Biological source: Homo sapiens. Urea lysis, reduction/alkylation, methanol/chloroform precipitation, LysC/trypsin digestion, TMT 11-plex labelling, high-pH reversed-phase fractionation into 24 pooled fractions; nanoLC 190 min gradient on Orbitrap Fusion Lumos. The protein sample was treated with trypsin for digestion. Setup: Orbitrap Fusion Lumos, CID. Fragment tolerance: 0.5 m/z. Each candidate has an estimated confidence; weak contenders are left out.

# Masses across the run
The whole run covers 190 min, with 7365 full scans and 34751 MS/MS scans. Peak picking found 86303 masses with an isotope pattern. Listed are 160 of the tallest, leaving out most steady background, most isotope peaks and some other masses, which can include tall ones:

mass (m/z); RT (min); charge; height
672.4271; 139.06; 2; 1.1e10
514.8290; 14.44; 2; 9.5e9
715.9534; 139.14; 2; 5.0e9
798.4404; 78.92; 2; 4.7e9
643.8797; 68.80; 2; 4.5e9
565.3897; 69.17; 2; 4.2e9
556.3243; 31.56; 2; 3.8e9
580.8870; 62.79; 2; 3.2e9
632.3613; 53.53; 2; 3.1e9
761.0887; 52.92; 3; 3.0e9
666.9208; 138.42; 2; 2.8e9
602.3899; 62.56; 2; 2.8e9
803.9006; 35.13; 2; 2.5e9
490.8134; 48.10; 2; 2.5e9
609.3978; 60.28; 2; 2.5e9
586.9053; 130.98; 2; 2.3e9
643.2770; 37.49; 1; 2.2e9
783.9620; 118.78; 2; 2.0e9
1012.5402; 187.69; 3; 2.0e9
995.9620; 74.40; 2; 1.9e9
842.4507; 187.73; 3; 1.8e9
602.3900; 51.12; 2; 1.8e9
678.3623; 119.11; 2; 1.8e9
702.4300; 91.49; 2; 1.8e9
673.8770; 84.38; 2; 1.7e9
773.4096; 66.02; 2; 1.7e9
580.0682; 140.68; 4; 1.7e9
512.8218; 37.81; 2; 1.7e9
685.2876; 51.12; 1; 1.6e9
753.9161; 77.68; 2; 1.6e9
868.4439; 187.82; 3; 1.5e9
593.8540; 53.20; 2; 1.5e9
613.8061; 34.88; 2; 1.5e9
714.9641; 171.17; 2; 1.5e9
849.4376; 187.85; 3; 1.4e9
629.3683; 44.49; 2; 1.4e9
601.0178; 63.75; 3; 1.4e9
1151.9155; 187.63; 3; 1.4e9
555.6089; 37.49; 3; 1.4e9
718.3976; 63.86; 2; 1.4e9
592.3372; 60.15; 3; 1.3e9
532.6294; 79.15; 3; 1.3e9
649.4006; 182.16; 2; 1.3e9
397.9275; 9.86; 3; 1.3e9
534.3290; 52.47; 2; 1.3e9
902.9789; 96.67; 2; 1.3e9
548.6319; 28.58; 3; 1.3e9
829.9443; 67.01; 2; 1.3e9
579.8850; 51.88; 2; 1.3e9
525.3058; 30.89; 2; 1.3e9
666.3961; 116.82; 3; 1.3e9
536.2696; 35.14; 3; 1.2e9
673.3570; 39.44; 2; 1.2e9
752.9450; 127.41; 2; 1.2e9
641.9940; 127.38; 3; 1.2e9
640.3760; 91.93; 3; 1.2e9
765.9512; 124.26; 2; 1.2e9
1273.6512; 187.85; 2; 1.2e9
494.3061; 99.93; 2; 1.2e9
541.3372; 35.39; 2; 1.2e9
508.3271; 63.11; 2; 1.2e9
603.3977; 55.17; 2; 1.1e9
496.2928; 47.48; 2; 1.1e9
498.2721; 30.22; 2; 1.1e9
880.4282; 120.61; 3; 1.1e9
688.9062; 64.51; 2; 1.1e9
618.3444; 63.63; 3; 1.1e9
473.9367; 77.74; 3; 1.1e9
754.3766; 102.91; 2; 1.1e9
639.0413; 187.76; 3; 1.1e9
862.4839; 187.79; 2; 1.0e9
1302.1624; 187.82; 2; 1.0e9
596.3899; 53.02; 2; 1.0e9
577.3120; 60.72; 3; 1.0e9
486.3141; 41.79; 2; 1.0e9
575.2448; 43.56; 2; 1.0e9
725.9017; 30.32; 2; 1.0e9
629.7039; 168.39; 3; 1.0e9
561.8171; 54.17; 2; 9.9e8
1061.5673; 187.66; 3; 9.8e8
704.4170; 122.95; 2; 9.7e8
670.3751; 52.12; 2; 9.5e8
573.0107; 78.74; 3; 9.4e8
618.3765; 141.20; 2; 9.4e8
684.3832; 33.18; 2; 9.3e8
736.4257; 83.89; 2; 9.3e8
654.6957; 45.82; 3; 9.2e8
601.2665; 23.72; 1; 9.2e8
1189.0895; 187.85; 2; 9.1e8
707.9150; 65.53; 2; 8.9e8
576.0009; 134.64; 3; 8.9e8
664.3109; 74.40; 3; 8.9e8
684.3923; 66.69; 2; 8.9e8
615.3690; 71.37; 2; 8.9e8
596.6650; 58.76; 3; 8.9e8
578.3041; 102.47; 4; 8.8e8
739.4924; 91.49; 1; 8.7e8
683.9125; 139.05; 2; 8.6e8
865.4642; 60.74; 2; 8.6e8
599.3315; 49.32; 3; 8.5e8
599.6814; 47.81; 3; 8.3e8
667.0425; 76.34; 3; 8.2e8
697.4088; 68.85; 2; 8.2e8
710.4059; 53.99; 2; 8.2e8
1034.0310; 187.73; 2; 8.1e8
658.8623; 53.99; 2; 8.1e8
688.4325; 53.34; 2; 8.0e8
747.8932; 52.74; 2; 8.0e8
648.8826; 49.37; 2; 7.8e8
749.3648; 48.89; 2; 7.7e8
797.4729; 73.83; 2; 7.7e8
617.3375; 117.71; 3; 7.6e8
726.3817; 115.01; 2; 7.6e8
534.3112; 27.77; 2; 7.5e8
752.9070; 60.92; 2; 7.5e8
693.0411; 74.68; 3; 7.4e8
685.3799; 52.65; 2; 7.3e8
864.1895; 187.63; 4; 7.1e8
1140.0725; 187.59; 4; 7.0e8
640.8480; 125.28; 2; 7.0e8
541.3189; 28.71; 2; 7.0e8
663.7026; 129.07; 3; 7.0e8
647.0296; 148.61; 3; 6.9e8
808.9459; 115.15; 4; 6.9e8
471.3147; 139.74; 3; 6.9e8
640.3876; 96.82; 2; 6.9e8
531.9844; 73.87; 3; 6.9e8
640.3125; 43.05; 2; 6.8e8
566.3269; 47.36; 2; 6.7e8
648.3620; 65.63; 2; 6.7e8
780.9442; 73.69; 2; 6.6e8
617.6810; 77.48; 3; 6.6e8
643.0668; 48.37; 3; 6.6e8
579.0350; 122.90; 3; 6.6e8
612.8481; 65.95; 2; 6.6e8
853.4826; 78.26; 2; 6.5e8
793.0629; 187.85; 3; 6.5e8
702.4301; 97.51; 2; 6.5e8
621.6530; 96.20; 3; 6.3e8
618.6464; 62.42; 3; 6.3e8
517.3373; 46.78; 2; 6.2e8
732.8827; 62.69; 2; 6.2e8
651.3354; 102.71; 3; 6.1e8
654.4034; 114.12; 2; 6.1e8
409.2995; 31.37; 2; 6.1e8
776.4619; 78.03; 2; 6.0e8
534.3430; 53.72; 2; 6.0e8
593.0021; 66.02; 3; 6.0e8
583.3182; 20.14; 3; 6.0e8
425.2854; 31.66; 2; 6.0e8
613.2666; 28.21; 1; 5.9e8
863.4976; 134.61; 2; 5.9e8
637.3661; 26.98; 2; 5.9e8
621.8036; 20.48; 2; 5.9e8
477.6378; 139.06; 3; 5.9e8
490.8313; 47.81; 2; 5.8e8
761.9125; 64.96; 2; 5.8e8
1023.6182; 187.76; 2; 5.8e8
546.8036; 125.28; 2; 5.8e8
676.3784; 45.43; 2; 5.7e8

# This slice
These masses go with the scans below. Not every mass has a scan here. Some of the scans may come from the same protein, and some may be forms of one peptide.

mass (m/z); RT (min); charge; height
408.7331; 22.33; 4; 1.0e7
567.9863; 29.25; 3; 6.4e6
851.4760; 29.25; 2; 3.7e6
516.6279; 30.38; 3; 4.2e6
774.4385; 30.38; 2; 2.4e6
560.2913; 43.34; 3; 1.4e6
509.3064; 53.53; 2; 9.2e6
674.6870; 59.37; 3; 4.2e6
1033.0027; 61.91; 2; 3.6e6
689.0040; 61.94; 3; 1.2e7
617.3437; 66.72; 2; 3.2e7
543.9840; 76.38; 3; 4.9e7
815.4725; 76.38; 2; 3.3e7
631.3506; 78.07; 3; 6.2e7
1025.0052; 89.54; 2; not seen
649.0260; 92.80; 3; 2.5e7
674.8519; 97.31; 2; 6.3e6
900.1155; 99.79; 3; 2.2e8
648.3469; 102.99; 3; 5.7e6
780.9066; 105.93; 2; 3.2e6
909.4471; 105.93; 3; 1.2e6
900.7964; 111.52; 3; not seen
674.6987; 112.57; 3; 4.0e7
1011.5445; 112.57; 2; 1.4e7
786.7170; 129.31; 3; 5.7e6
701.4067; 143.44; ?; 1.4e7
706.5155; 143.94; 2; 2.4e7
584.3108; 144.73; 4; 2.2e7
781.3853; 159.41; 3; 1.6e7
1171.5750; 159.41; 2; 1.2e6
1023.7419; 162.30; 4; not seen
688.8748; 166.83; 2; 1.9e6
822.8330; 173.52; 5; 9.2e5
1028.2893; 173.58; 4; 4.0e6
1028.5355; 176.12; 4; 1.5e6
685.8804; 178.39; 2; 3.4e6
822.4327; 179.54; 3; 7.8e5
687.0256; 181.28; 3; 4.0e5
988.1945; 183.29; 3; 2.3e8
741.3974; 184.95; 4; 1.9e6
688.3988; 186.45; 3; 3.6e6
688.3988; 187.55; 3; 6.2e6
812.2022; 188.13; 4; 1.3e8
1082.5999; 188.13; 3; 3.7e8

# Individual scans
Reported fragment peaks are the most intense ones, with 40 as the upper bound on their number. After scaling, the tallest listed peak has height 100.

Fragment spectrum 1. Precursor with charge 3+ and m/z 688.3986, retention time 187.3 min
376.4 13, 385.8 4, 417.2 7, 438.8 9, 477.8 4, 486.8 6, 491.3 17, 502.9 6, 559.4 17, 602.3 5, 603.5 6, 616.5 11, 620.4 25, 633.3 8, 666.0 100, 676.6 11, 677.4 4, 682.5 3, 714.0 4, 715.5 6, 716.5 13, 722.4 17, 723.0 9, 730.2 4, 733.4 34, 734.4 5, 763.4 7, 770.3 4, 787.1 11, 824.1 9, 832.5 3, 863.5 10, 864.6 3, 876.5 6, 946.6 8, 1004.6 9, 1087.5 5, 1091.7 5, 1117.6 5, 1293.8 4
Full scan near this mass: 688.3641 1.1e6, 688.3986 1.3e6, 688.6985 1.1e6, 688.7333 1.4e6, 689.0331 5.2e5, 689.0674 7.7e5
Peak assignments:
  376.4 y1
  491.3 y2
  620.4 y3
  733.4 y4
  832.5 y5
  946.6 y6
  763.4 b5
  876.5 b6
  438.8 b6 2+
  1004.6 b7
  502.9 b7 2+
  1117.6 b8
  559.4 b8 2+
  616.5 b9 2+
  666.0 b10 2+
  722.4 b11 2+
  787.1 b12 2+
  602.3 y3-H2O
  715.5 y4-H2O
  716.5 y4-NH3
  682.5 precursor-H2O 3+
  734.4 y4 isotope
First choice: [TMT6plex]-ALDYALQINVIEDK[TMT6plex] (99%)
Protein: Arf-GAP with coiled-coil, ANK repeat and PH domain-containing protein 1 (ACAP1, Q15027)

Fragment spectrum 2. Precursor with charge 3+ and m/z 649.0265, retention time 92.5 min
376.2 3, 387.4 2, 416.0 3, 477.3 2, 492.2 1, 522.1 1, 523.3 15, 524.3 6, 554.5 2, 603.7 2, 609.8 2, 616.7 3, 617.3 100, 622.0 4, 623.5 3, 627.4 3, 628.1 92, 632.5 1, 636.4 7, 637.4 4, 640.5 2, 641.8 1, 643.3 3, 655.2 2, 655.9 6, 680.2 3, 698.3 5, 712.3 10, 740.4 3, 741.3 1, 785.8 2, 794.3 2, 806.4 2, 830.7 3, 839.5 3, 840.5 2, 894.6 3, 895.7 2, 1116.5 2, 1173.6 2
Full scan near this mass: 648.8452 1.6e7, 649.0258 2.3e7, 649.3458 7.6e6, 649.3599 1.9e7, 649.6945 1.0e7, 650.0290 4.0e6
Peak assignments:
  376.2 y1
  523.3 y2
  636.4 y3
  387.4 y4 2+
  627.4 b5
  740.4 b6
  839.5 b7
  655.2 b11 2+
  712.3 b12 2+
  524.3 y2 isotope
  741.3 b6 isotope
First choice: [TMT6plex]-EGPGGLVM[Oxidation]EGHLFK[TMT6plex] (99%)
Protein: Arf-GAP with coiled-coil, ANK repeat and PH domain-containing protein 1 (ACAP1, Q15027)

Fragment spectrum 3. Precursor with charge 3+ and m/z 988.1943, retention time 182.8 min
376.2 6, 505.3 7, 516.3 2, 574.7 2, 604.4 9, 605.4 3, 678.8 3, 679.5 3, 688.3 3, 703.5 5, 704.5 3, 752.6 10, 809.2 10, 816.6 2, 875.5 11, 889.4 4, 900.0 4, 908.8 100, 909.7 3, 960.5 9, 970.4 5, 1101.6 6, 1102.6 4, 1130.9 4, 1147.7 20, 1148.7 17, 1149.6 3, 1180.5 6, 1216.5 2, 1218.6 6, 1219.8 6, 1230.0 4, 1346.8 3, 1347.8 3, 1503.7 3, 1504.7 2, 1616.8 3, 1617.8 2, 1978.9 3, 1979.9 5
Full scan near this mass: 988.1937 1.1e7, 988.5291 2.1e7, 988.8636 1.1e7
Peak assignments:
  376.2 y1
  505.3 y2
  604.4 y3
  703.5 y4
  816.6 y5
  1147.7 y8
  1218.6 y9
  1346.8 y10
  889.4 b6
  1101.6 b8
  1216.5 b9
  688.3 b11 2+
  1503.7 b12
  752.6 b12 2+
  1616.8 b13
  809.2 b13 2+
  908.8 b15 2+
  1978.9 b16
  970.4 b7-H2O
  678.8 b11-H2O 2+
  960.5 a7
  605.4 y3 isotope
  704.5 y4 isotope
  1102.6 b8 isotope
  1148.7 y8 isotope
  1347.8 y10 isotope
  1504.7 b12 isotope
  1617.8 b13 isotope
First choice: [TMT6plex]-EEENASVIDSAELQAYPALVVEK[TMT6plex] (99%)
Protein: DNA-dependent protein kinase catalytic subunit (PRKDC, P78527)

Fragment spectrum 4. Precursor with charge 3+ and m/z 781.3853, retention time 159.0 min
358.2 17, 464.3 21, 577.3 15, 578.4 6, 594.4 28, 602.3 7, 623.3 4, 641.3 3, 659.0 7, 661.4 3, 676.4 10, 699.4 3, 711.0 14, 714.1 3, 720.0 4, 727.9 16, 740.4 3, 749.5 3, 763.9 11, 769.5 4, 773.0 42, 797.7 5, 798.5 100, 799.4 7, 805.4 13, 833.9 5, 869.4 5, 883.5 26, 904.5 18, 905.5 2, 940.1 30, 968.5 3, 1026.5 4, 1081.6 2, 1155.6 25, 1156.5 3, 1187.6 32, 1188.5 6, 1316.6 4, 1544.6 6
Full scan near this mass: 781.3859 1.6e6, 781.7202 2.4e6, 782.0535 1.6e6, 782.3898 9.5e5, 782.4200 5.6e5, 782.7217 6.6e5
Peak assignments:
  464.3 y3
  577.3 y4
  676.4 y5
  805.4 y6
  904.5 y7
  1187.6 y10
  594.4 y10 2+
  1316.6 y11
  659.0 y11 2+
  773.0 y13 2+
  602.3 b3
  699.4 b4
  798.5 b5
  1026.5 b7
  1155.6 b8
  720.0 b11 2+
  769.5 b12 2+
  833.9 b13 2+
  883.5 b14 2+
  940.1 b15 2+
  763.9 y13-H2O 2+
  661.4 b10-H2O 2+
  711.0 b11-H2O 2+
  578.4 y4 isotope
  799.4 b5 isotope
  905.5 y7 isotope
  1156.5 b8 isotope
  1188.5 y10 isotope
First choice: [TMT6plex]-C[Carbamidomethyl]PDPVPMEPSVVEVIC[Carbamidomethyl]ER (99%)
Protein: Vacuolar protein sorting-associated protein 51 homolog (VPS51, Q9UID3)

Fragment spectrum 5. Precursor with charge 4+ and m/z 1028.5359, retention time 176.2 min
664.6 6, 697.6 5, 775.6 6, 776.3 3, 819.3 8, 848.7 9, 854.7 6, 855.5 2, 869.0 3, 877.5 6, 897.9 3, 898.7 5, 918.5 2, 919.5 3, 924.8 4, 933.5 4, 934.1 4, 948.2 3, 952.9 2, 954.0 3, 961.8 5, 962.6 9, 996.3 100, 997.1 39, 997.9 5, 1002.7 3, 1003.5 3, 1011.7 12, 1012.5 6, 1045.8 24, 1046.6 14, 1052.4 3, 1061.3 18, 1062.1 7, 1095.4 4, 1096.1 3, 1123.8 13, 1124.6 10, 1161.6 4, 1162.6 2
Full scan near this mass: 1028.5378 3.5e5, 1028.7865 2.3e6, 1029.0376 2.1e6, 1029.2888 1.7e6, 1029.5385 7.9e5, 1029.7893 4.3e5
Peak assignments:
  996.3 y17 2+
  1045.8 y18 2+
  1123.8 y20 2+
  918.5 b7
  1161.6 b10
  1011.7 b19 2+
  1061.3 b20 2+
  1162.6 b10 isotope
First choice: [TMT6plex]-GAGFNQNN[Deamidated]GAGSENFGLGVVPVSASPSSVEVHPVLEK[TMT6plex] (55%) or [TMT6plex]-GAGFNQN[Deamidated]NGAGSENFGLGVVPVSASPSSVEVHPVLEK[TMT6plex] (10%) or [TMT6plex]-GAGFN[Deamidated]QNNGAGSENFGLGVVPVSASPSSVEVHPVLEK[TMT6plex] (10%) or [TMT6plex]-GAGFNQNNGAGSEN[Deamidated]FGLGVVPVSASPSSVEVHPVLEK[TMT6plex] (5%)
Protein: YTH domain-containing family protein 3 (YTHDF3, Q7Z739)

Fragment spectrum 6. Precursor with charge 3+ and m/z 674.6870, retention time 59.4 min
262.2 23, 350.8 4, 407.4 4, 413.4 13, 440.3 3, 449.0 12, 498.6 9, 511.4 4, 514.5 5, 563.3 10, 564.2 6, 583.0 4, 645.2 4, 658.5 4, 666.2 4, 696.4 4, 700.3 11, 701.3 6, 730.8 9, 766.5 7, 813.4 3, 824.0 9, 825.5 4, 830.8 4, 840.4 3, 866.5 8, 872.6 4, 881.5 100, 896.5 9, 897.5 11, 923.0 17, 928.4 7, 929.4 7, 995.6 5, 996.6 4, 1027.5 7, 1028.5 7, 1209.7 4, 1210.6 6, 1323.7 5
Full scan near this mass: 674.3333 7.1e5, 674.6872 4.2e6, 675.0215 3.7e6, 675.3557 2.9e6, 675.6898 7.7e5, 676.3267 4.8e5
Peak assignments:
  262.2 y2
  563.3 y5
  700.3 y6
  350.8 y6 2+
  813.4 y7
  407.4 y7 2+
  928.4 y8
  1027.5 y9
  514.5 y9 2+
  440.3 b2
  511.4 b3
  696.4 b5
  825.5 b6
  413.4 b6 2+
  896.5 b7
  449.0 b7 2+
  995.6 b8
  498.6 b8 2+
  1209.7 b10
  730.8 b12 2+
  701.3 y6 isotope
First choice: [TMT6plex]-PLAGQEAVVDLHADDSR (99%)
Protein: Apoptotic chromatin condensation inducer in the nucleus (ACIN1, Q9UKV3)

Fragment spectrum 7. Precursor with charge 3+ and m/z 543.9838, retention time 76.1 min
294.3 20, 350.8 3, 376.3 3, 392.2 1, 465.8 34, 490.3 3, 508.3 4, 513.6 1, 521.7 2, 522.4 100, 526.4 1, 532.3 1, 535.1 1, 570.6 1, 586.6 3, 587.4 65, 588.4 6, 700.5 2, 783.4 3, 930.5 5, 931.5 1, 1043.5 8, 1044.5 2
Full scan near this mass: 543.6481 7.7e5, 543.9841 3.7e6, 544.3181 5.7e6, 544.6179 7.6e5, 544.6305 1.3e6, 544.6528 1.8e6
Peak assignments:
  376.3 y1
  490.3 y2
  587.4 y3
  294.3 y3 2+
  700.5 y4
  350.8 y4 2+
  783.4 b6
  930.5 b7
  465.8 b7 2+
  1043.5 b8
  522.4 b8 2+
  931.5 b7 isotope
  1044.5 b8 isotope
First choice: [TMT6plex]-APGEAQFIPNK[TMT6plex] (99%)
Protein: Transformation/transcription domain-associated protein (TRRAP, Q9Y4A5)

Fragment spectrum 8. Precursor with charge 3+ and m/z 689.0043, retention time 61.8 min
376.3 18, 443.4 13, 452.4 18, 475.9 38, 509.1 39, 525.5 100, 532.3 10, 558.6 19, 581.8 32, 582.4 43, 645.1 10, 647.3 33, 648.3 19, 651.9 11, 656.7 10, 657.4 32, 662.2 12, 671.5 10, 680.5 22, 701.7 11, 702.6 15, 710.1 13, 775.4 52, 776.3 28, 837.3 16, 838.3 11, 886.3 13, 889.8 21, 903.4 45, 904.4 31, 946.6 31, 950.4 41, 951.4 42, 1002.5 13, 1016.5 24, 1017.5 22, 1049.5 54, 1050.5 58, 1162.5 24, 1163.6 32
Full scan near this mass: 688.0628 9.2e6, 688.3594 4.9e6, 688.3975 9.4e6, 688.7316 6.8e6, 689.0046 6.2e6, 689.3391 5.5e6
Peak assignments:
  532.3 y4
  647.3 y5
  775.4 y6
  903.4 y7
  452.4 y7 2+
  1016.5 y8
  509.1 y8 2+
  558.6 y9 2+
  837.3 b5
  950.4 b6
  1049.5 b7
  525.5 b7 2+
  1162.5 b8
  581.8 b8 2+
  710.1 b10 2+
  889.8 b13 2+
  886.3 y7-NH3
  443.4 y7-H2O 2+
  776.3 y6 isotope
  838.3 b5 isotope
  904.4 y7 isotope
First choice: [TMT6plex]-TM[Oxidation]DEDIVIQQDDEIR (99%)
Protein: DNA-directed RNA polymerase II subunit RPB7 (POLR2G, P62487)

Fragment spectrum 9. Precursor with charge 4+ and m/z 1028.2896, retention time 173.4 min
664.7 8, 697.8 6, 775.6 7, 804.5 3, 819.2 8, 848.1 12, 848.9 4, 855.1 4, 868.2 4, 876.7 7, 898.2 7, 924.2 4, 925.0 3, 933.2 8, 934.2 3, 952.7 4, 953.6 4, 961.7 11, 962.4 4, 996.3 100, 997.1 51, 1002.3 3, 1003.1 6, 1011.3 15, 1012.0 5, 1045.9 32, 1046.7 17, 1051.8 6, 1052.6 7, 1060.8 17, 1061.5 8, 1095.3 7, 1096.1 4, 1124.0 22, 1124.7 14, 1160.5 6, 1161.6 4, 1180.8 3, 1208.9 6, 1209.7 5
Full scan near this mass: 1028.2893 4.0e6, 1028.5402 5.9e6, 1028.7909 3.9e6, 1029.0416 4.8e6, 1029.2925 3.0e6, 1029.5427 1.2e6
Peak assignments:
  996.3 y17 2+
  1045.9 y18 2+
  1095.3 y19 2+
  1124.0 y20 2+
  804.5 b6
  1160.5 b10
  848.1 b15 2+
  933.2 b17 2+
  961.7 b18 2+
  1011.3 b19 2+
  1060.8 b20 2+
  1061.5 a9
First choice: [TMT6plex]-GAGFNQNNGAGSENFGLGVVPVSASPSSVEVHPVLEK[TMT6plex] (90%)
Protein: YTH domain-containing family protein 3 (YTHDF3, Q7Z739)

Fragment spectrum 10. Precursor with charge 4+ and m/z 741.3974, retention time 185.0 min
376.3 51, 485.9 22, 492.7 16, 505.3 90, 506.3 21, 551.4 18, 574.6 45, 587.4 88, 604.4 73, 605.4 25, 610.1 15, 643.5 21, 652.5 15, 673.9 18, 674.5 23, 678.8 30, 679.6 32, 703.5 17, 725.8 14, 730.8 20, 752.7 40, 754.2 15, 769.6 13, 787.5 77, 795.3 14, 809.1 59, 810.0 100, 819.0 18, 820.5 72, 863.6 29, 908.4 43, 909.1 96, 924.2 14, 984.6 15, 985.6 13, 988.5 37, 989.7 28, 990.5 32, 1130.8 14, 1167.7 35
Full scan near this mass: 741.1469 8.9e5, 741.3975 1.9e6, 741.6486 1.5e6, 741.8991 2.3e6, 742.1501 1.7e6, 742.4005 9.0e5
Same neutral mass as scan 3, in a different charge state, but 2 min later. The peaks in common include scan 3's b12 2+, b13 2+, b15 2+, y1, y2, y3 and y4.
Peak assignments:
  376.3 y1
  505.3 y2
  604.4 y3
  703.5 y4
  984.6 y7
  574.6 y8 2+
  610.1 y9 2+
  673.9 y10 2+
  730.8 y11 2+
  795.3 y12 2+
  551.4 b8 2+
  652.5 b10 2+
  752.7 b12 2+
  809.1 b13 2+
  908.4 b15 2+
  990.5 b16 2+
  1130.8 b19 2+
  678.8 b11-H2O 2+
  988.5 b7 or y16 2+
  506.3 y2 isotope
  605.4 y3 isotope
First choice: [TMT6plex]-EEENASVIDSAELQAYPALVVEK[TMT6plex] (99%)
Protein: DNA-dependent protein kinase catalytic subunit (PRKDC, P78527)

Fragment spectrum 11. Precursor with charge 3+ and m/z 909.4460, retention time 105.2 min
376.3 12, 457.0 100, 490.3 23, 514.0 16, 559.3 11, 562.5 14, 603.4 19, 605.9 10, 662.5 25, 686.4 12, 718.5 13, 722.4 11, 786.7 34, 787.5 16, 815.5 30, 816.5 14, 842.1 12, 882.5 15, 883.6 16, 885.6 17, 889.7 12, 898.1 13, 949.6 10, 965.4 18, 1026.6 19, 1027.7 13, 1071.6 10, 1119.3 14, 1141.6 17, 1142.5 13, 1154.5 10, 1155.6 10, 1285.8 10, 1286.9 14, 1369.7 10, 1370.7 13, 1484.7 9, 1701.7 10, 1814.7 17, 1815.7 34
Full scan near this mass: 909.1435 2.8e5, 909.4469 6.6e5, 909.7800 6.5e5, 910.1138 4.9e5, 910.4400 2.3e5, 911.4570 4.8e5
Peak assignments:
  376.3 y1
  490.3 y2
  603.4 y3
  718.5 y4
  815.5 y5
  457.0 y6 2+
  1026.6 y7
  514.0 y7 2+
  1155.6 y8
  559.3 b3
  722.4 b4
  882.5 b5
  1141.6 b8
  1369.7 b10
  1484.7 b11
  786.7 b12 2+
  1814.7 b14
  1119.3 b18 2+
  842.1 b13-H2O 2+
  816.5 y5 isotope
  1027.7 y7 isotope
  1142.5 b8 isotope
First choice: [TMT6plex]-SLEYC[Carbamidomethyl]STAS[Formyl]IDSENPPDLNK[TMT6plex] (65%) or [TMT6plex]-SLEYC[Carbamidomethyl]S[Formyl]TASIDSENPPDLNK[TMT6plex] (15%) or [TMT6plex]-SLEYC[Carbamidomethyl]ST[Formyl]ASIDSENPPDLNK[TMT6plex] (5%)
Protein: DNA-dependent protein kinase catalytic subunit (PRKDC, P78527)

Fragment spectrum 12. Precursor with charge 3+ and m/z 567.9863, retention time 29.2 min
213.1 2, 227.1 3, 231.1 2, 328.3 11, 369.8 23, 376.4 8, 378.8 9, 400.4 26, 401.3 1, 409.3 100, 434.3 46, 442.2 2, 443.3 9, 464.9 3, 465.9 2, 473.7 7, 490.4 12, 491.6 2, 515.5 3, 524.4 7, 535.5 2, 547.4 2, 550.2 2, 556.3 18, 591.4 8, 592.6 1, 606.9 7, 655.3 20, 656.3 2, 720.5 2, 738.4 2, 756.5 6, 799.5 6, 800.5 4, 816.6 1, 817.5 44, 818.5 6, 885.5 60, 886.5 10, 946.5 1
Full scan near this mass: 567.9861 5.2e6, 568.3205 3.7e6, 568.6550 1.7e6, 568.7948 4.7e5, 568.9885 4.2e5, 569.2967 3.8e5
Peak assignments:
  376.4 y1
  490.4 y2
  591.4 y3
  720.5 y4
  817.5 y5
  409.3 y5 2+
  946.5 y6
  473.7 y6 2+
  524.4 y7 2+
  655.3 b5
  328.3 b5 2+
  756.5 b6
  378.8 b6 2+
  885.5 b7
  443.3 b7 2+
  606.9 b10 2+
  799.5 y5-H2O
  464.9 y6-H2O 2+
  738.4 b6-H2O
  369.8 b6-H2O 2+
  434.3 b7-H2O 2+
  556.3 b4 or b9 2+
  592.6 y3 isotope
  656.3 b5 isotope
  818.5 y5 isotope
  886.5 b7 isotope
First choice: [TMT6plex]-SPAAVTEPETNK[TMT6plex] (99%)
Protein: Katanin p60 ATPase-containing subunit A1 (KATNA1, O75449)

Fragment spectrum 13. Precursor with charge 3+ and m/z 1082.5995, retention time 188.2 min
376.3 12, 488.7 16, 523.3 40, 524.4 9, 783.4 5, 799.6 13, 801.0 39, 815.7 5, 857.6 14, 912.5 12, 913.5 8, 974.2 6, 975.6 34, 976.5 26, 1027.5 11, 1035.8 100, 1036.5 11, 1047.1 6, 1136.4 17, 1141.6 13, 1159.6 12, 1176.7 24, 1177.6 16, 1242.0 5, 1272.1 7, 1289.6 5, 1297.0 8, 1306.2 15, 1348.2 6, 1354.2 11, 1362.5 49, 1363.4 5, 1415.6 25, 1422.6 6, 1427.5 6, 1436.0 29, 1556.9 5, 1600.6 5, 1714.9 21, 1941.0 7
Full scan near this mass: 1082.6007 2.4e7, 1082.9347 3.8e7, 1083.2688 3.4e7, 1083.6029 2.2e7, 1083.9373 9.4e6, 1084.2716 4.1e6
Peak assignments:
  376.3 y1
  523.3 y2
  975.6 y6
  488.7 y6 2+
  1176.7 y8
  1289.6 y9
  799.6 b6
  912.5 b7
  1415.6 b11
  1600.6 b13
  801.0 b13 2+
  857.6 b14 2+
  1035.8 b17 2+
  1136.4 b19 2+
  1362.5 b23 2+
  1436.0 b24 2+
  1159.6 y8-NH3
  524.4 y2 isotope
  913.5 b7 isotope
  976.5 y6 isotope
  1177.6 y8 isotope
First choice: [TMT6plex]-LDQGGVIQDFINALDQLSNPELLFK[TMT6plex] (90%)
Protein: DNA-dependent protein kinase catalytic subunit (PRKDC, P78527)

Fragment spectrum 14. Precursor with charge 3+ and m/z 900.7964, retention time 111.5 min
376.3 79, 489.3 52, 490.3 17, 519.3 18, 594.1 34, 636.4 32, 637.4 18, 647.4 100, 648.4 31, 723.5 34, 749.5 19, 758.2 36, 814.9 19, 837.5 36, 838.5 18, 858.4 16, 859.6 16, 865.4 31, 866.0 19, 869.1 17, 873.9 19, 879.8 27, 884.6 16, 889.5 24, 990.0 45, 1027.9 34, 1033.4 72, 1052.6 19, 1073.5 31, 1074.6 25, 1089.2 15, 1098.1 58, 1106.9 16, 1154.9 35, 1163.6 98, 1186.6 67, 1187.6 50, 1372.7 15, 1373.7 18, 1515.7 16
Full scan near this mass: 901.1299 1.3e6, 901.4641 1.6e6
Peak assignments:
  376.3 y1
  489.3 y2
  636.4 y3
  723.5 y4
  837.5 y5
  1052.6 y7
  758.2 y11 2+
  814.9 y12 2+
  1027.9 y16 2+
  519.3 b3
  647.4 b4
  858.4 b6
  1073.5 b8
  1186.6 b9
  1372.7 b11
  1033.4 b17 2+
  1106.9 b18 2+
  490.3 y2 isotope
  648.4 b4 isotope
  838.5 y5 isotope
  1074.6 b8 isotope
  1187.6 b9 isotope
First choice: [TMT6plex]-AAFQPNSQIGEEM[Oxidation]SQNSFIK[TMT6plex] (99%)
Protein: Apoptotic chromatin condensation inducer in the nucleus (ACIN1, Q9UKV3)

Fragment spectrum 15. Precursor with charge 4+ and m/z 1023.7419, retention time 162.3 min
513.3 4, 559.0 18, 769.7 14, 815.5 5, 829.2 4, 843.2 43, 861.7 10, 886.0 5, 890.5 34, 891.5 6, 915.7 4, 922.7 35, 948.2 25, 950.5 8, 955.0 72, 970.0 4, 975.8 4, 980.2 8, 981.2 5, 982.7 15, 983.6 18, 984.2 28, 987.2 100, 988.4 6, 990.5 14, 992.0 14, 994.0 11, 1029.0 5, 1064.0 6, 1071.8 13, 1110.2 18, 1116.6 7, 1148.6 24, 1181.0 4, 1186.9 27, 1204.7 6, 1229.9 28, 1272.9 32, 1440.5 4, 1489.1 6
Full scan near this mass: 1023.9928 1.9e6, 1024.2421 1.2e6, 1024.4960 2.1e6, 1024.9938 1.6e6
Peak assignments:
  1064.0 y17 2+
  1204.7 y20 2+
  890.5 y22 3+
  1440.5 y24 2+
  1489.1 y25 2+
  1116.6 b6
  559.0 b6 2+
  769.7 b10 2+
  843.2 b11 2+
  948.2 b13 2+
  983.6 b14 2+
  990.5 b22 3+
  1071.8 b24 3+
  1110.2 b25 3+
  1148.6 b26 3+
  1229.9 b28 3+
  1272.9 b29 3+
  1186.9 b27 3+ or y28-H2O 3+
First choice: [TMT6plex]-SISEIK[TMT6plex]PPNLFPLAPQEITHC[Carbamidomethyl]HDEDDDEEEE (99%)
Protein: Cytosolic purine 5'-nucleotidase (NT5C2, P49902)

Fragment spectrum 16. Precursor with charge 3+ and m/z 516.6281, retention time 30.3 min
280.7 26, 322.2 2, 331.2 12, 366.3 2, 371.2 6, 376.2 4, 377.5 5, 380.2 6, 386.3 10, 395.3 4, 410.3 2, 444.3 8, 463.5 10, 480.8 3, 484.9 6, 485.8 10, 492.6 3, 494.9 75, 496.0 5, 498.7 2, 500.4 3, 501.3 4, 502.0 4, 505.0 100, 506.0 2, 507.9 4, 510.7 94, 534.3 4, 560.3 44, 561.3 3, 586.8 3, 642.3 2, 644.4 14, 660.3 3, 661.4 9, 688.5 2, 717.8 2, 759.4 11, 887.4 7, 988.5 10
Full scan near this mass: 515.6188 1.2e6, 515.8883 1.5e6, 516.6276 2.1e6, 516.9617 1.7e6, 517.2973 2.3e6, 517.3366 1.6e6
Peak assignments:
  376.2 y1
  463.5 y2
  560.3 y3
  280.7 y3 2+
  661.4 y4
  331.2 y4 2+
  395.3 y5 2+
  660.3 b4
  759.4 b5
  380.2 b5 2+
  887.4 b6
  988.5 b7
  494.9 b7 2+
  586.8 b9 2+
  644.4 y4-NH3
  386.3 y5-H2O 2+
  371.2 b5-H2O 2+
  485.8 b7-H2O 2+
  534.3 b8-H2O 2+
  444.3 b2 or b6 2+
  510.7 precursor-H2O 3+
  561.3 y3 isotope
First choice: [TMT6plex]-DVESVQTPSK[TMT6plex] (99%)
Protein: Proliferation marker protein Ki-67 (MKI67, P46013)

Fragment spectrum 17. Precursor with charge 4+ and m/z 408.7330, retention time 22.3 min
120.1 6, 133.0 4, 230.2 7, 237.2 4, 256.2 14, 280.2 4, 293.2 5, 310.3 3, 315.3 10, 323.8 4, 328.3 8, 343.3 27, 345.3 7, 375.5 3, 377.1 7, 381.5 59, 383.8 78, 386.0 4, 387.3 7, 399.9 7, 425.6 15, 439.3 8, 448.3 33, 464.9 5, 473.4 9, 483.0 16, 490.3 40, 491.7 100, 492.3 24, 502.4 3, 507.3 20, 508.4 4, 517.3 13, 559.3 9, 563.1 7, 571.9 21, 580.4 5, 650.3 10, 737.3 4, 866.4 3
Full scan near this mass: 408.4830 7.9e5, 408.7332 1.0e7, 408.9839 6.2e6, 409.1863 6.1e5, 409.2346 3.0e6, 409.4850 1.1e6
Peak assignments:
  737.3 y4
  491.7 y6 2+
  571.9 y7 2+
  377.1 b1
  490.3 b2
  650.3 b3
  448.3 b5 2+
  483.0 y6-H2O 2+
  439.3 b5-H2O 2+
  120.1 imm F
First choice: [TMT6plex]-FLC[Carbamidomethyl]NMTFLK[TMT6plex] (80%)
Protein: Transformation/transcription domain-associated protein (TRRAP, Q9Y4A5), if the peptide is right

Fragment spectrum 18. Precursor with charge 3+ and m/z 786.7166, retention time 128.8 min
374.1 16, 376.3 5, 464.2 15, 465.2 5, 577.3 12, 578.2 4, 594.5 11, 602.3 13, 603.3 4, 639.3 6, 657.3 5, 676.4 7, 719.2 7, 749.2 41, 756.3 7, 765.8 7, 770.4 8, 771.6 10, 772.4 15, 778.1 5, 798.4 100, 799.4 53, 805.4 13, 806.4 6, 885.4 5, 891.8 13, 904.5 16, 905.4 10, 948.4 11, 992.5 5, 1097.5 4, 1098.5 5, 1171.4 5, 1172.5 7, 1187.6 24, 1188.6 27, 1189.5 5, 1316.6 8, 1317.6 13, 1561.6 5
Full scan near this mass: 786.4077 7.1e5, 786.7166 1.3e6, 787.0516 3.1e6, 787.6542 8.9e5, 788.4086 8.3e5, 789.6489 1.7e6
Against scan 4, this peptide measures about 15.99 Da heavier. The peaks in common include scan 4's y3, y4, y5, y6, y7, y10, y10 2+ and y11. Moved by the same mass, divided by the ion's charge: scan 4's b8 to 1171.4, b14 2+ to 891.8, b15 2+ to 948.4.
Peak assignments:
  464.2 y3
  577.3 y4
  676.4 y5
  805.4 y6
  904.5 y7
  1187.6 y10
  594.5 y10 2+
  1316.6 y11
  602.3 b3
  798.4 b5
  1171.4 b8
  891.8 b14 2+
  948.4 b15 2+
  770.4 a5
  465.2 y3 isotope
  578.2 y4 isotope
  603.3 b3 isotope
  799.4 b5 isotope
  806.4 y6 isotope
  905.4 y7 isotope
First choice: [TMT6plex]-C[Carbamidomethyl]PDPVPM[Oxidation]EPSVVEVIC[Carbamidomethyl]ER (99%)
Protein: Vacuolar protein sorting-associated protein 51 homolog (VPS51, Q9UID3)

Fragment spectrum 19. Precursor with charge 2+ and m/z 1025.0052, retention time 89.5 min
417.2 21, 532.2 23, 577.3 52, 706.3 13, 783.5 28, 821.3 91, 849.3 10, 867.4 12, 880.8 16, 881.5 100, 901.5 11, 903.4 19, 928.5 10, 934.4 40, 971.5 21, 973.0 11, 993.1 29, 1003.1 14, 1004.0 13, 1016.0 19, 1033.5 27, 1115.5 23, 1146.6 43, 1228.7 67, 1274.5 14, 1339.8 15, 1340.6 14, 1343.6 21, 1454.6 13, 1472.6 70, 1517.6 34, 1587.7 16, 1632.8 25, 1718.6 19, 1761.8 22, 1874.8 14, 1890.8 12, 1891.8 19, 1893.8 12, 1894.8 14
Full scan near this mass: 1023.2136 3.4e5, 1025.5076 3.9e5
Compared with scan 8, this peptide measures about 16.00 Da lighter. Recurring here: that scan's y4 and y7. Moved by the same mass: scan 8's b5 to 821.3, b6 to 934.4, b7 to 1033.5, b8 to 1146.6.
Peak assignments:
  417.2 y3
  532.2 y4
  903.4 y7
  1115.5 y9
  1228.7 y10
  1343.6 y11
  1472.6 y12
  1587.7 y13
  1718.6 y14
  577.3 b3
  706.3 b4
  821.3 b5
  934.4 b6
  1033.5 b7
  1146.6 b8
  1274.5 b9
  1517.6 b11
  1632.8 b12
  1761.8 b13
  1874.8 b14
  1454.6 y12-H2O
  1016.0 precursor-H2O 2+
First choice: [TMT6plex]-TMDEDIVIQQDDEIR (99%)
Protein: DNA-directed RNA polymerase II subunit RPB7 (POLR2G, P62487)

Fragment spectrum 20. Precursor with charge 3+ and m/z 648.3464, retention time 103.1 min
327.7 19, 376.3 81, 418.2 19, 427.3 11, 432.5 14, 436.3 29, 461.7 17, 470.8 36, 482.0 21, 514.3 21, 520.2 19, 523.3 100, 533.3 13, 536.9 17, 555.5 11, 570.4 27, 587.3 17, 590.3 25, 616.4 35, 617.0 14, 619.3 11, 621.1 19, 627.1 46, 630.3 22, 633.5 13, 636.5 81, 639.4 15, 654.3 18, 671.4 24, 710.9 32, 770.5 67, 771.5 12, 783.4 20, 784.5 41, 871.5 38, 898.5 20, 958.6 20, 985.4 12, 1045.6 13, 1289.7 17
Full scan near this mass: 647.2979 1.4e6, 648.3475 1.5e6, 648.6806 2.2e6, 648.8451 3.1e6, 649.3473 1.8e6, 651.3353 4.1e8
Peak assignments:
  376.3 y1
  523.3 y2
  654.3 y3
  327.7 y3 2+
  783.4 y4
  898.5 y5
  985.4 y6
  536.9 y7 2+
  587.3 y8 2+
  570.4 b3
  671.4 b4
  770.5 b5
  871.5 b6
  436.3 b6 2+
  958.6 b7
  1045.6 b8
  1289.7 b10
  710.9 b11 2+
  784.5 b12 2+
  427.3 b6-H2O 2+
  470.8 b7-H2O 2+
  514.3 b8-H2O 2+
  771.5 b5 isotope
First choice: [TMT6plex]-NLLTVTSSDEMM[Oxidation]K[TMT6plex] (98%)
Protein: DNA-dependent protein kinase catalytic subunit (PRKDC, P78527)

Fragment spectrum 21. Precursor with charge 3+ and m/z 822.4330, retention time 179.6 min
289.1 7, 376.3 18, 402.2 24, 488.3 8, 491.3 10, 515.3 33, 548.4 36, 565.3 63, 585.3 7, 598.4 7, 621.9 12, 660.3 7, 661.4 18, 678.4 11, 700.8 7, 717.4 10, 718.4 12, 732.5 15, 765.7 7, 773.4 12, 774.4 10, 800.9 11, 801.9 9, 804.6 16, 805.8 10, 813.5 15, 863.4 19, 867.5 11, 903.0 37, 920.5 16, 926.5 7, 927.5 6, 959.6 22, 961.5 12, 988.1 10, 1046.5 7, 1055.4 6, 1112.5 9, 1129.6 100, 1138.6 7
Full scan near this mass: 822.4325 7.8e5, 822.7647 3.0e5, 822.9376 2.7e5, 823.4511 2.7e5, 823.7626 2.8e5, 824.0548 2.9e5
Peak assignments:
  376.3 y1
  491.3 y2
  548.4 y3
  661.4 y4
  773.4 y12 2+
  585.3 b4
  863.4 b6
  920.5 b7
  700.8 b12 2+
  903.0 b15 2+
  959.6 b16 2+
  988.1 b17 2+
  732.5 y5 or b5
  867.5 y14 2+ or b14 2+
First choice: [TMT6plex]-NGIAFMGPPSQAM[Oxidation]WALGDK[TMT6plex] (90%)
Protein: Acetyl-CoA carboxylase 1 (ACACA, Q13085)

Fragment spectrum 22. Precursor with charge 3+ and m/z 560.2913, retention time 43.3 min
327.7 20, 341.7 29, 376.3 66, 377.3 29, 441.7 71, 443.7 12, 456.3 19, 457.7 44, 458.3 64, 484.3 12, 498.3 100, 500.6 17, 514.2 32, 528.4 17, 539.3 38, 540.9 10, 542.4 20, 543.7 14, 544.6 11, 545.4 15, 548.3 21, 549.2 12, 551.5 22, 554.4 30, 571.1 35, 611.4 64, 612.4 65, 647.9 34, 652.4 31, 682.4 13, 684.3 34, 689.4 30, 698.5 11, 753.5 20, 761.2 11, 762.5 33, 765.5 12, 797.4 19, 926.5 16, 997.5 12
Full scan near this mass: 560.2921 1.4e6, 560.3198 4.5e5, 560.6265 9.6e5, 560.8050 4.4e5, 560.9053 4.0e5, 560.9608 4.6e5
Peak assignments:
  456.3 y4
  571.1 y5
  684.3 y6
  797.4 y7
  926.5 y8
  997.5 y9
  611.4 y11 2+
  458.3 b2
  545.4 b3
  682.4 b4
  341.7 b4 2+
  441.7 b6 2+
  498.3 b7 2+
  612.4 b9 2+
  647.9 b10 2+
  698.5 b11 2+
  762.5 b12 2+
  689.4 b11-H2O 2+
  753.5 b12-H2O 2+ or b5
  554.4 precursor-H2O 3+
First choice: [TMT6plex]-LDSHAELLDATQH (99%)
Protein: Arf-GAP with coiled-coil, ANK repeat and PH domain-containing protein 1 (ACAP1, Q15027)

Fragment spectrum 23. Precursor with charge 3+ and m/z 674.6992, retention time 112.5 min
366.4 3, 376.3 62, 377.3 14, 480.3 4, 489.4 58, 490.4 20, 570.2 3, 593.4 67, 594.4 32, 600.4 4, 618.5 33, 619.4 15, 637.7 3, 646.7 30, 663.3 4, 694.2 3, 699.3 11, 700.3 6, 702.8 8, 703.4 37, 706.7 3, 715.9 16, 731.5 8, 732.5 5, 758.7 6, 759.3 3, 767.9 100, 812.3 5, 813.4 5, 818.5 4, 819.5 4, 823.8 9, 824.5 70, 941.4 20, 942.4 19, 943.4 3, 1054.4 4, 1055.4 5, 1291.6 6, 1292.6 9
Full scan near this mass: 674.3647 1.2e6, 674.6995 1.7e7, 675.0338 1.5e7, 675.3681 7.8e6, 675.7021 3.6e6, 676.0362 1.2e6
Peak assignments:
  376.3 y1
  489.4 y2
  618.5 y3
  731.5 y4
  366.4 y4 2+
  715.9 y10 2+
  480.3 b2
  593.4 b3
  818.5 b5
  1291.6 b9
  646.7 b9 2+
  702.8 b10 2+
  767.9 b11 2+
  823.8 b12 2+
  600.4 y3-H2O
  377.3 y1 isotope
  490.4 y2 isotope
  594.4 b3 isotope
  619.4 y3 isotope
First choice: [TMT6plex]-SYLPQNDDELELK[TMT6plex] (99%)
Protein: SH3 domain-containing kinase-binding protein 1 (SH3KBP1, Q96B97)

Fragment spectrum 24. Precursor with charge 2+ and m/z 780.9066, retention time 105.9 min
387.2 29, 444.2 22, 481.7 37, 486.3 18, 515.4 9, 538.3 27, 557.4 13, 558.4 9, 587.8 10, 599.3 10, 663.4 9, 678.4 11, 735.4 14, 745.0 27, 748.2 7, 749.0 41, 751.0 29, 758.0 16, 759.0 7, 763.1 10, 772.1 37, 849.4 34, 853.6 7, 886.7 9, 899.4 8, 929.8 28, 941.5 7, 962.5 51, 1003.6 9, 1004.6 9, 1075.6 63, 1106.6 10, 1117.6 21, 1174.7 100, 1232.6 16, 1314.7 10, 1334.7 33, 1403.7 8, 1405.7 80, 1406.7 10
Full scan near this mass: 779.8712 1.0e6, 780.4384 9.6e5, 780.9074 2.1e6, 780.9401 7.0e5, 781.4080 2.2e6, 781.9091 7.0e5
Peak assignments:
  387.2 y3
  486.3 y4
  599.3 y5
  1117.6 y10
  1232.6 y11
  444.2 b2
  515.4 b3
  678.4 b4
  735.4 b5
  849.4 b6
  962.5 b7
  1075.6 b8
  1174.7 b9
  1334.7 b10
  1405.7 b11
  772.1 precursor-H2O 2+
  1406.7 b11 isotope
First choice: [TMT6plex]-VDAYGNLLVC[Carbamidomethyl]AH (99%)
Protein: Cytosolic purine 5'-nucleotidase (NT5C2, P49902)

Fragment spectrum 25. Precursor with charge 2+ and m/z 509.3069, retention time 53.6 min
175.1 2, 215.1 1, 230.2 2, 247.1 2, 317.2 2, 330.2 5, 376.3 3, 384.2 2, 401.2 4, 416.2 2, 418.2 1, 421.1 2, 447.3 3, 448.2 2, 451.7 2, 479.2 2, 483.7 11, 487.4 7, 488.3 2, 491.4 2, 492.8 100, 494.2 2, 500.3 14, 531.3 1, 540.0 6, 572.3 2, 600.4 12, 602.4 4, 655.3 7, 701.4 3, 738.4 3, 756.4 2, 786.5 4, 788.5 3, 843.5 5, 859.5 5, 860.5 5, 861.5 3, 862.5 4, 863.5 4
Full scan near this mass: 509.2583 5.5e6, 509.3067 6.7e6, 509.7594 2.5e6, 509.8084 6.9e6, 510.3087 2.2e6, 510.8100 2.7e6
Peak assignments:
  418.2 y3
  602.4 y5
  701.4 y6
  416.2 b2
  487.4 b3
  600.4 b4
  786.5 b5
  843.5 b6
  401.2 y3-NH3
  500.3 precursor-H2O 2+
  488.3 b3 isotope
First choice: [TMT6plex]-SVAIWGR (99%)
Protein: Peroxisomal leader peptide-processing protease (TYSND1, Q2T9J0)

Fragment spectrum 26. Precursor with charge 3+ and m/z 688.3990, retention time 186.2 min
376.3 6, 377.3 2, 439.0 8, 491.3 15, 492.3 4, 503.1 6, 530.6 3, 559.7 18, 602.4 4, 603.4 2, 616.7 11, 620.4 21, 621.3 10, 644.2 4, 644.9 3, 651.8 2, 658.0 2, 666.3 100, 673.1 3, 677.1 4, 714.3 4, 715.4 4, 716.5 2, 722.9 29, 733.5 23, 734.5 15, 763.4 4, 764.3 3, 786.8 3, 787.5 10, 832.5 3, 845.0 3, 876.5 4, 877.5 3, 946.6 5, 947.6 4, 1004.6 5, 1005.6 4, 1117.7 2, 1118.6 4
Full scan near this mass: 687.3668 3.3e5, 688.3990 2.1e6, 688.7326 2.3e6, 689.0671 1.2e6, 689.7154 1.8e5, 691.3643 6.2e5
The same precursor as scan 1. Recurring here: that scan's b9 2+, b10 2+, y1, y2, y3, y4, y5 and y6.
Peak assignments:
  376.3 y1
  491.3 y2
  620.4 y3
  733.5 y4
  832.5 y5
  946.6 y6
  530.6 y7 2+
  763.4 b5
  876.5 b6
  439.0 b6 2+
  1004.6 b7
  1117.7 b8
  559.7 b8 2+
  616.7 b9 2+
  666.3 b10 2+
  722.9 b11 2+
  602.4 y3-H2O
  377.3 y1 isotope
  492.3 y2 isotope
  603.4 y3-H2O isotope
  621.3 y3 isotope
First choice: [TMT6plex]-ALDYALQINVIEDK[TMT6plex] (99%)
Protein: Arf-GAP with coiled-coil, ANK repeat and PH domain-containing protein 1 (ACAP1, Q15027)

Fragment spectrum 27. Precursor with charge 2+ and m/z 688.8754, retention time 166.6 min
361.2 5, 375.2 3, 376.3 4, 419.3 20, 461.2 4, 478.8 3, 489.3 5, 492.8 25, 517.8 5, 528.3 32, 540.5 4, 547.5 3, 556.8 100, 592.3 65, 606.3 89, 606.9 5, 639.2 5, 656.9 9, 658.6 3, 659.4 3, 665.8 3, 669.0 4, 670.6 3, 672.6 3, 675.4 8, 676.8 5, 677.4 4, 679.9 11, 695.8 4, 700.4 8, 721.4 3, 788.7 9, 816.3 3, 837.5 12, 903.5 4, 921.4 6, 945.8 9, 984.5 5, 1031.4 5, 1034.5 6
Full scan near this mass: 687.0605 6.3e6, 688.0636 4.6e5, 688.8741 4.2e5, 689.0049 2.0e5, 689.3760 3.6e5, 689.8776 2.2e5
Peak assignments:
  677.4 y6
  700.4 b4
  837.5 b5
  419.3 b5 2+
  984.5 b6
  492.8 b6 2+
  528.3 b7 2+
  556.8 b8 2+
  606.3 b9 2+
  375.2 y4-H2O
  679.9 precursor-H2O 2+
First choice: [TMT6plex]-EVLEHFAGVF (99%)
Protein: Transformation/transcription domain-associated protein (TRRAP, Q9Y4A5)

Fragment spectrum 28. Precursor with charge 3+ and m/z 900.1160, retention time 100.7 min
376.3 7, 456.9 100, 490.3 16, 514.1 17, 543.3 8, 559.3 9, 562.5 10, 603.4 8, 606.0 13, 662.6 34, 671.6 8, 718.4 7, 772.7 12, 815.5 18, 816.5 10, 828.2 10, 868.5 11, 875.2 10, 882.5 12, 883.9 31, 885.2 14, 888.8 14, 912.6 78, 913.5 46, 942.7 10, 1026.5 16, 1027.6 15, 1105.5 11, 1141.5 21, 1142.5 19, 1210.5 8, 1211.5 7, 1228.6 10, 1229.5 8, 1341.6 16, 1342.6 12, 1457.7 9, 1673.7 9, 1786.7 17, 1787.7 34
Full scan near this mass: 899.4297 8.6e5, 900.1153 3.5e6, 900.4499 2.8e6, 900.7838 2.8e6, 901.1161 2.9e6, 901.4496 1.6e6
Peak assignments:
  376.3 y1
  490.3 y2
  603.4 y3
  718.4 y4
  815.5 y5
  912.6 y6
  456.9 y6 2+
  1026.5 y7
  514.1 y7 2+
  559.3 b3
  882.5 b5
  1141.5 b8
  1228.6 b9
  1341.6 b10
  671.6 b10 2+
  772.7 b12 2+
  1786.7 b14
  942.7 b15 2+
  1105.5 b18 2+
  1210.5 b9-H2O
  662.6 b10-H2O 2+
  816.5 y5 isotope
  913.5 y6 isotope
  1142.5 b8 isotope
  1211.5 b9-H2O isotope
  1229.5 b9 isotope
  1342.6 b10 isotope
First choice: [TMT6plex]-SLEYC[Carbamidomethyl]STASIDSENPPDLNK[TMT6plex] (99%)
Protein: DNA-dependent protein kinase catalytic subunit (PRKDC, P78527)

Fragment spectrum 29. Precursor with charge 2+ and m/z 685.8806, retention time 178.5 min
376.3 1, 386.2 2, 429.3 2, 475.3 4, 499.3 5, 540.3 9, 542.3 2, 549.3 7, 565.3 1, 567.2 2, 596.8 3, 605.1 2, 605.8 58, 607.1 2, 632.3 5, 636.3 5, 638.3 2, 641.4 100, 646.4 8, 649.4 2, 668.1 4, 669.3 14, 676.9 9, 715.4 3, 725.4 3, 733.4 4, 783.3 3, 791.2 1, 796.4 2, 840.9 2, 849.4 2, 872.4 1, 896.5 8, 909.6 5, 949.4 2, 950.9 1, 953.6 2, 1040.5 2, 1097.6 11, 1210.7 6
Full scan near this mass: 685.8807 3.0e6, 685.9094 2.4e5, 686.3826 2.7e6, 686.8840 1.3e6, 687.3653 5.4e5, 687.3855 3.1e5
Peak assignments:
  475.3 y6
  725.4 y8
  499.3 b3
  646.4 b4
  733.4 b5
  896.5 b6
  953.6 b7
  1097.6 b9
  1210.7 b10
  715.4 b5-H2O
  676.9 precursor-H2O 2+
First choice: [TMT6plex]-IGVFSYGSGLAA (99%)
Protein: Hydroxymethylglutaryl-CoA synthase, cytoplasmic (HMGCS1, Q01581)

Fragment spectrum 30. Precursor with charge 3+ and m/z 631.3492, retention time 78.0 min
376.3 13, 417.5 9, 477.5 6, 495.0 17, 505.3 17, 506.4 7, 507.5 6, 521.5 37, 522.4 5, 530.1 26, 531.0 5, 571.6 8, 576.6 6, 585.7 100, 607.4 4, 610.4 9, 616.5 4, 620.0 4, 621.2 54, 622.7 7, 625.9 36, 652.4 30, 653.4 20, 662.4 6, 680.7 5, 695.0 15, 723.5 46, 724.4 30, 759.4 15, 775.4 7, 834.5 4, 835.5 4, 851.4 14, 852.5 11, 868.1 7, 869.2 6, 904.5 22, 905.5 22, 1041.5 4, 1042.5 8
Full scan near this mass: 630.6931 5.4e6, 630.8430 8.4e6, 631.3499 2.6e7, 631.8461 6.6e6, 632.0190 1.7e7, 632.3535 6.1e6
Peak assignments:
  376.3 y1
  505.3 y2
  652.4 y3
  723.5 y4
  851.4 y5
  495.0 y6 2+
  662.4 b4
  775.4 b5
  904.5 b6
  1041.5 b7
  521.5 b7 2+
  585.7 b8 2+
  621.2 b9 2+
  834.5 y5-NH3
  506.4 y2 isotope
First choice: [TMT6plex]-STLMLEHQAFEK[TMT6plex] (99%)
Protein: Transformation/transcription domain-associated protein (TRRAP, Q9Y4A5)

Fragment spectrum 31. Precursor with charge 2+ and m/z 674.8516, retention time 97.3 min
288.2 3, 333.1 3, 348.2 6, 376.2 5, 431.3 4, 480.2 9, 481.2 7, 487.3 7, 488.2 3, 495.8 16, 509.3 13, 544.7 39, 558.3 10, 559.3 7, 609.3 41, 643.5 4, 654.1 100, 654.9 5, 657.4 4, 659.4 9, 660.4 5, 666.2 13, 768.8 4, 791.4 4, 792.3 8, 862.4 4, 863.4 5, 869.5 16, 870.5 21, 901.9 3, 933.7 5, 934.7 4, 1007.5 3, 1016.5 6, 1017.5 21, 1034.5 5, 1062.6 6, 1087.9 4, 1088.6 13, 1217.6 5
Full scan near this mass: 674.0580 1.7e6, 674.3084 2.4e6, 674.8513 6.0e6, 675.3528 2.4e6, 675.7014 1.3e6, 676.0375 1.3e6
Peak assignments:
  333.1 y3
  480.2 y4
  791.4 y7
  862.4 y8
  487.3 b3
  558.3 b4
  869.5 b7
  1016.5 b8
First choice: [TMT6plex]-TGVAPDVFAEN (85%)
Protein: Hydroxymethylglutaryl-CoA synthase, cytoplasmic (HMGCS1, Q01581)

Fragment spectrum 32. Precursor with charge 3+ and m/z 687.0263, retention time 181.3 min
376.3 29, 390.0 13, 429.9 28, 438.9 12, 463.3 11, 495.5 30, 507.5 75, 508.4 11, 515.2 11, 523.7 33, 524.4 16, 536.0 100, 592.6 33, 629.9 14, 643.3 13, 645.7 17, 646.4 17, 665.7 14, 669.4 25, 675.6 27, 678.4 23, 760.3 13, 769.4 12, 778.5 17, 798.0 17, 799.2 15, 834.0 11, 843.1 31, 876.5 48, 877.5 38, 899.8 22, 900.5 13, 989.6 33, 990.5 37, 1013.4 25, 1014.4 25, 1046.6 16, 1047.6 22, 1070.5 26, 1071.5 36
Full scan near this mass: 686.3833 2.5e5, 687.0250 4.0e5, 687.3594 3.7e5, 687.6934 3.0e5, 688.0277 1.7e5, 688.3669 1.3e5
Peak assignments:
  769.4 y6
  1013.4 y8
  507.5 y8 2+
  1070.5 y9
  536.0 y9 2+
  592.6 y10 2+
  646.4 b4
  876.5 b6
  989.6 b7
  495.5 b7 2+
  1046.6 b8
  523.7 b8 2+
  645.7 b10 2+
  843.1 b13 2+
  899.8 b14 2+
  834.0 b13-H2O 2+
First choice: [TMT6plex]-VGLFTEIGPM[Oxidation]SC[Carbamidomethyl]FISR (90%)
Protein: DNA-directed RNA polymerase II subunit RPB7 (POLR2G, P62487)

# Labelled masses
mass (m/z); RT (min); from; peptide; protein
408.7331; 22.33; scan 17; [TMT6plex]-FLC[Carbamidomethyl]NMTFLK[TMT6plex] (uncertain); TRRAP, if the peptide is right
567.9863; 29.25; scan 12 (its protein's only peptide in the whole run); [TMT6plex]-SPAAVTEPETNK[TMT6plex]; KATNA1 (rests on one peptide)
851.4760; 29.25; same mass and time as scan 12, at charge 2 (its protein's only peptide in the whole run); [TMT6plex]-SPAAVTEPETNK[TMT6plex]; KATNA1 (rests on one peptide)
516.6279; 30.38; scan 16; [TMT6plex]-DVESVQTPSK[TMT6plex]; MKI67
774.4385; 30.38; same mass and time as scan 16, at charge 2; [TMT6plex]-DVESVQTPSK[TMT6plex]; MKI67
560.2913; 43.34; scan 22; [TMT6plex]-LDSHAELLDATQH; ACAP1
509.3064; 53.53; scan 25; [TMT6plex]-SVAIWGR; TYSND1
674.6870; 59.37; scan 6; [TMT6plex]-PLAGQEAVVDLHADDSR; ACIN1
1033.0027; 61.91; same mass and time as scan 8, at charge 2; [TMT6plex]-TM[Oxidation]DEDIVIQQDDEIR; POLR2G
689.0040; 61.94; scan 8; [TMT6plex]-TM[Oxidation]DEDIVIQQDDEIR; POLR2G
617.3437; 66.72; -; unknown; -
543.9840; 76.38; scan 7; [TMT6plex]-APGEAQFIPNK[TMT6plex]; TRRAP
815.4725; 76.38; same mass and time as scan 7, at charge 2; [TMT6plex]-APGEAQFIPNK[TMT6plex]; TRRAP
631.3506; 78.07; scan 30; [TMT6plex]-STLMLEHQAFEK[TMT6plex]; TRRAP
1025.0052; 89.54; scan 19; [TMT6plex]-TMDEDIVIQQDDEIR; POLR2G
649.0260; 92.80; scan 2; [TMT6plex]-EGPGGLVM[Oxidation]EGHLFK[TMT6plex]; ACAP1
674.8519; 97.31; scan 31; [TMT6plex]-TGVAPDVFAEN; HMGCS1
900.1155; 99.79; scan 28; [TMT6plex]-SLEYC[Carbamidomethyl]STASIDSENPPDLNK[TMT6plex]; PRKDC
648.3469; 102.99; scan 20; [TMT6plex]-NLLTVTSSDEMM[Oxidation]K[TMT6plex]; PRKDC
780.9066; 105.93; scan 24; [TMT6plex]-VDAYGNLLVC[Carbamidomethyl]AH; NT5C2
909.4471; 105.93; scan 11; [TMT6plex]-SLEYC[Carbamidomethyl]STAS[Formyl]IDSENPPDLNK[TMT6plex] (site uncertain); PRKDC
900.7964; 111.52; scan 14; [TMT6plex]-AAFQPNSQIGEEM[Oxidation]SQNSFIK[TMT6plex]; ACIN1
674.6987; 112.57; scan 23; [TMT6plex]-SYLPQNDDELELK[TMT6plex]; SH3KBP1
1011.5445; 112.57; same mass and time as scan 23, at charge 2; [TMT6plex]-SYLPQNDDELELK[TMT6plex]; SH3KBP1
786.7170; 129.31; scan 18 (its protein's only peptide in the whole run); [TMT6plex]-C[Carbamidomethyl]PDPVPM[Oxidation]EPSVVEVIC[Carbamidomethyl]ER; VPS51 (rests on one peptide)
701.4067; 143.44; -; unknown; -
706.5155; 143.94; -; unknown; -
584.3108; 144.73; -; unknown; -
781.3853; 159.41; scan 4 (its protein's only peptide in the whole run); [TMT6plex]-C[Carbamidomethyl]PDPVPMEPSVVEVIC[Carbamidomethyl]ER; VPS51 (rests on one peptide)
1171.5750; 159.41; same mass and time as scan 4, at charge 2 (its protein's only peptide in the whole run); [TMT6plex]-C[Carbamidomethyl]PDPVPMEPSVVEVIC[Carbamidomethyl]ER; VPS51 (rests on one peptide)
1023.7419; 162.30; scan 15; [TMT6plex]-SISEIK[TMT6plex]PPNLFPLAPQEITHC[Carbamidomethyl]HDEDDDEEEE; NT5C2
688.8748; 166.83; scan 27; [TMT6plex]-EVLEHFAGVF; TRRAP
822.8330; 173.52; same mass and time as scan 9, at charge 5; [TMT6plex]-GAGFNQNNGAGSENFGLGVVPVSASPSSVEVHPVLEK[TMT6plex]; YTHDF3
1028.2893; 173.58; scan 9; [TMT6plex]-GAGFNQNNGAGSENFGLGVVPVSASPSSVEVHPVLEK[TMT6plex]; YTHDF3
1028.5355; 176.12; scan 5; [TMT6plex]-GAGFNQNN[Deamidated]GAGSENFGLGVVPVSASPSSVEVHPVLEK[TMT6plex] (site uncertain); YTHDF3
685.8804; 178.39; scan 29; [TMT6plex]-IGVFSYGSGLAA; HMGCS1
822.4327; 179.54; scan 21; [TMT6plex]-NGIAFMGPPSQAM[Oxidation]WALGDK[TMT6plex]; ACACA
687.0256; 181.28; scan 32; [TMT6plex]-VGLFTEIGPM[Oxidation]SC[Carbamidomethyl]FISR; POLR2G
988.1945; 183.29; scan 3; [TMT6plex]-EEENASVIDSAELQAYPALVVEK[TMT6plex]; PRKDC
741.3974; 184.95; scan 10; [TMT6plex]-EEENASVIDSAELQAYPALVVEK[TMT6plex]; PRKDC
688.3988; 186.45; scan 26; [TMT6plex]-ALDYALQINVIEDK[TMT6plex]; ACAP1
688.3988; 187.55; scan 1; [TMT6plex]-ALDYALQINVIEDK[TMT6plex]; ACAP1
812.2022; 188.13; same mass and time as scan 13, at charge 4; [TMT6plex]-LDQGGVIQDFINALDQLSNPELLFK[TMT6plex]; PRKDC
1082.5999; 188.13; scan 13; [TMT6plex]-LDQGGVIQDFINALDQLSNPELLFK[TMT6plex]; PRKDC

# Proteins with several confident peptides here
- Scans 1, 2, 22 and 26: 3 peptides of Arf-GAP with coiled-coil, ANK repeat and PH domain-containing protein 1 (ACAP1, Q15027). These scans cover residues 91-103, 170-183 and 261-274 of its 740 residues.
- Scans 3, 10, 11, 13, 20 and 28: 4 peptides of DNA-dependent protein kinase catalytic subunit (PRKDC, P78527). These scans cover residues 869-881, 3010-3029, 3427-3449 and 3562-3586 of its 4128 residues.
- Scans 6 and 14: 2 peptides of Apoptotic chromatin condensation inducer in the nucleus (ACIN1, Q9UKV3). These scans cover residues 119-138 and 880-896 of its 1341 residues.
- Scans 7, 27 and 30: 3 peptides of Transformation/transcription domain-associated protein (TRRAP, Q9Y4A5). These scans cover residues 569-579, 630-639 and 2706-2717 of its 3859 residues. Scan 17 may belong here too.
- Scans 8, 19 and 32: 2 peptides of DNA-directed RNA polymerase II subunit RPB7 (POLR2G, P62487). These scans cover residues 95-110 and 130-144 of its 172 residues.
- Scans 15 and 24: 2 peptides of Cytosolic purine 5'-nucleotidase (NT5C2, P49902). These scans cover residues 112-123 and 527-557 of its 561 residues.
- Scans 29 and 31: 2 peptides of Hydroxymethylglutaryl-CoA synthase, cytoplasmic (HMGCS1, Q01581). These scans cover residues 370-381 and 416-426 of its 520 residues.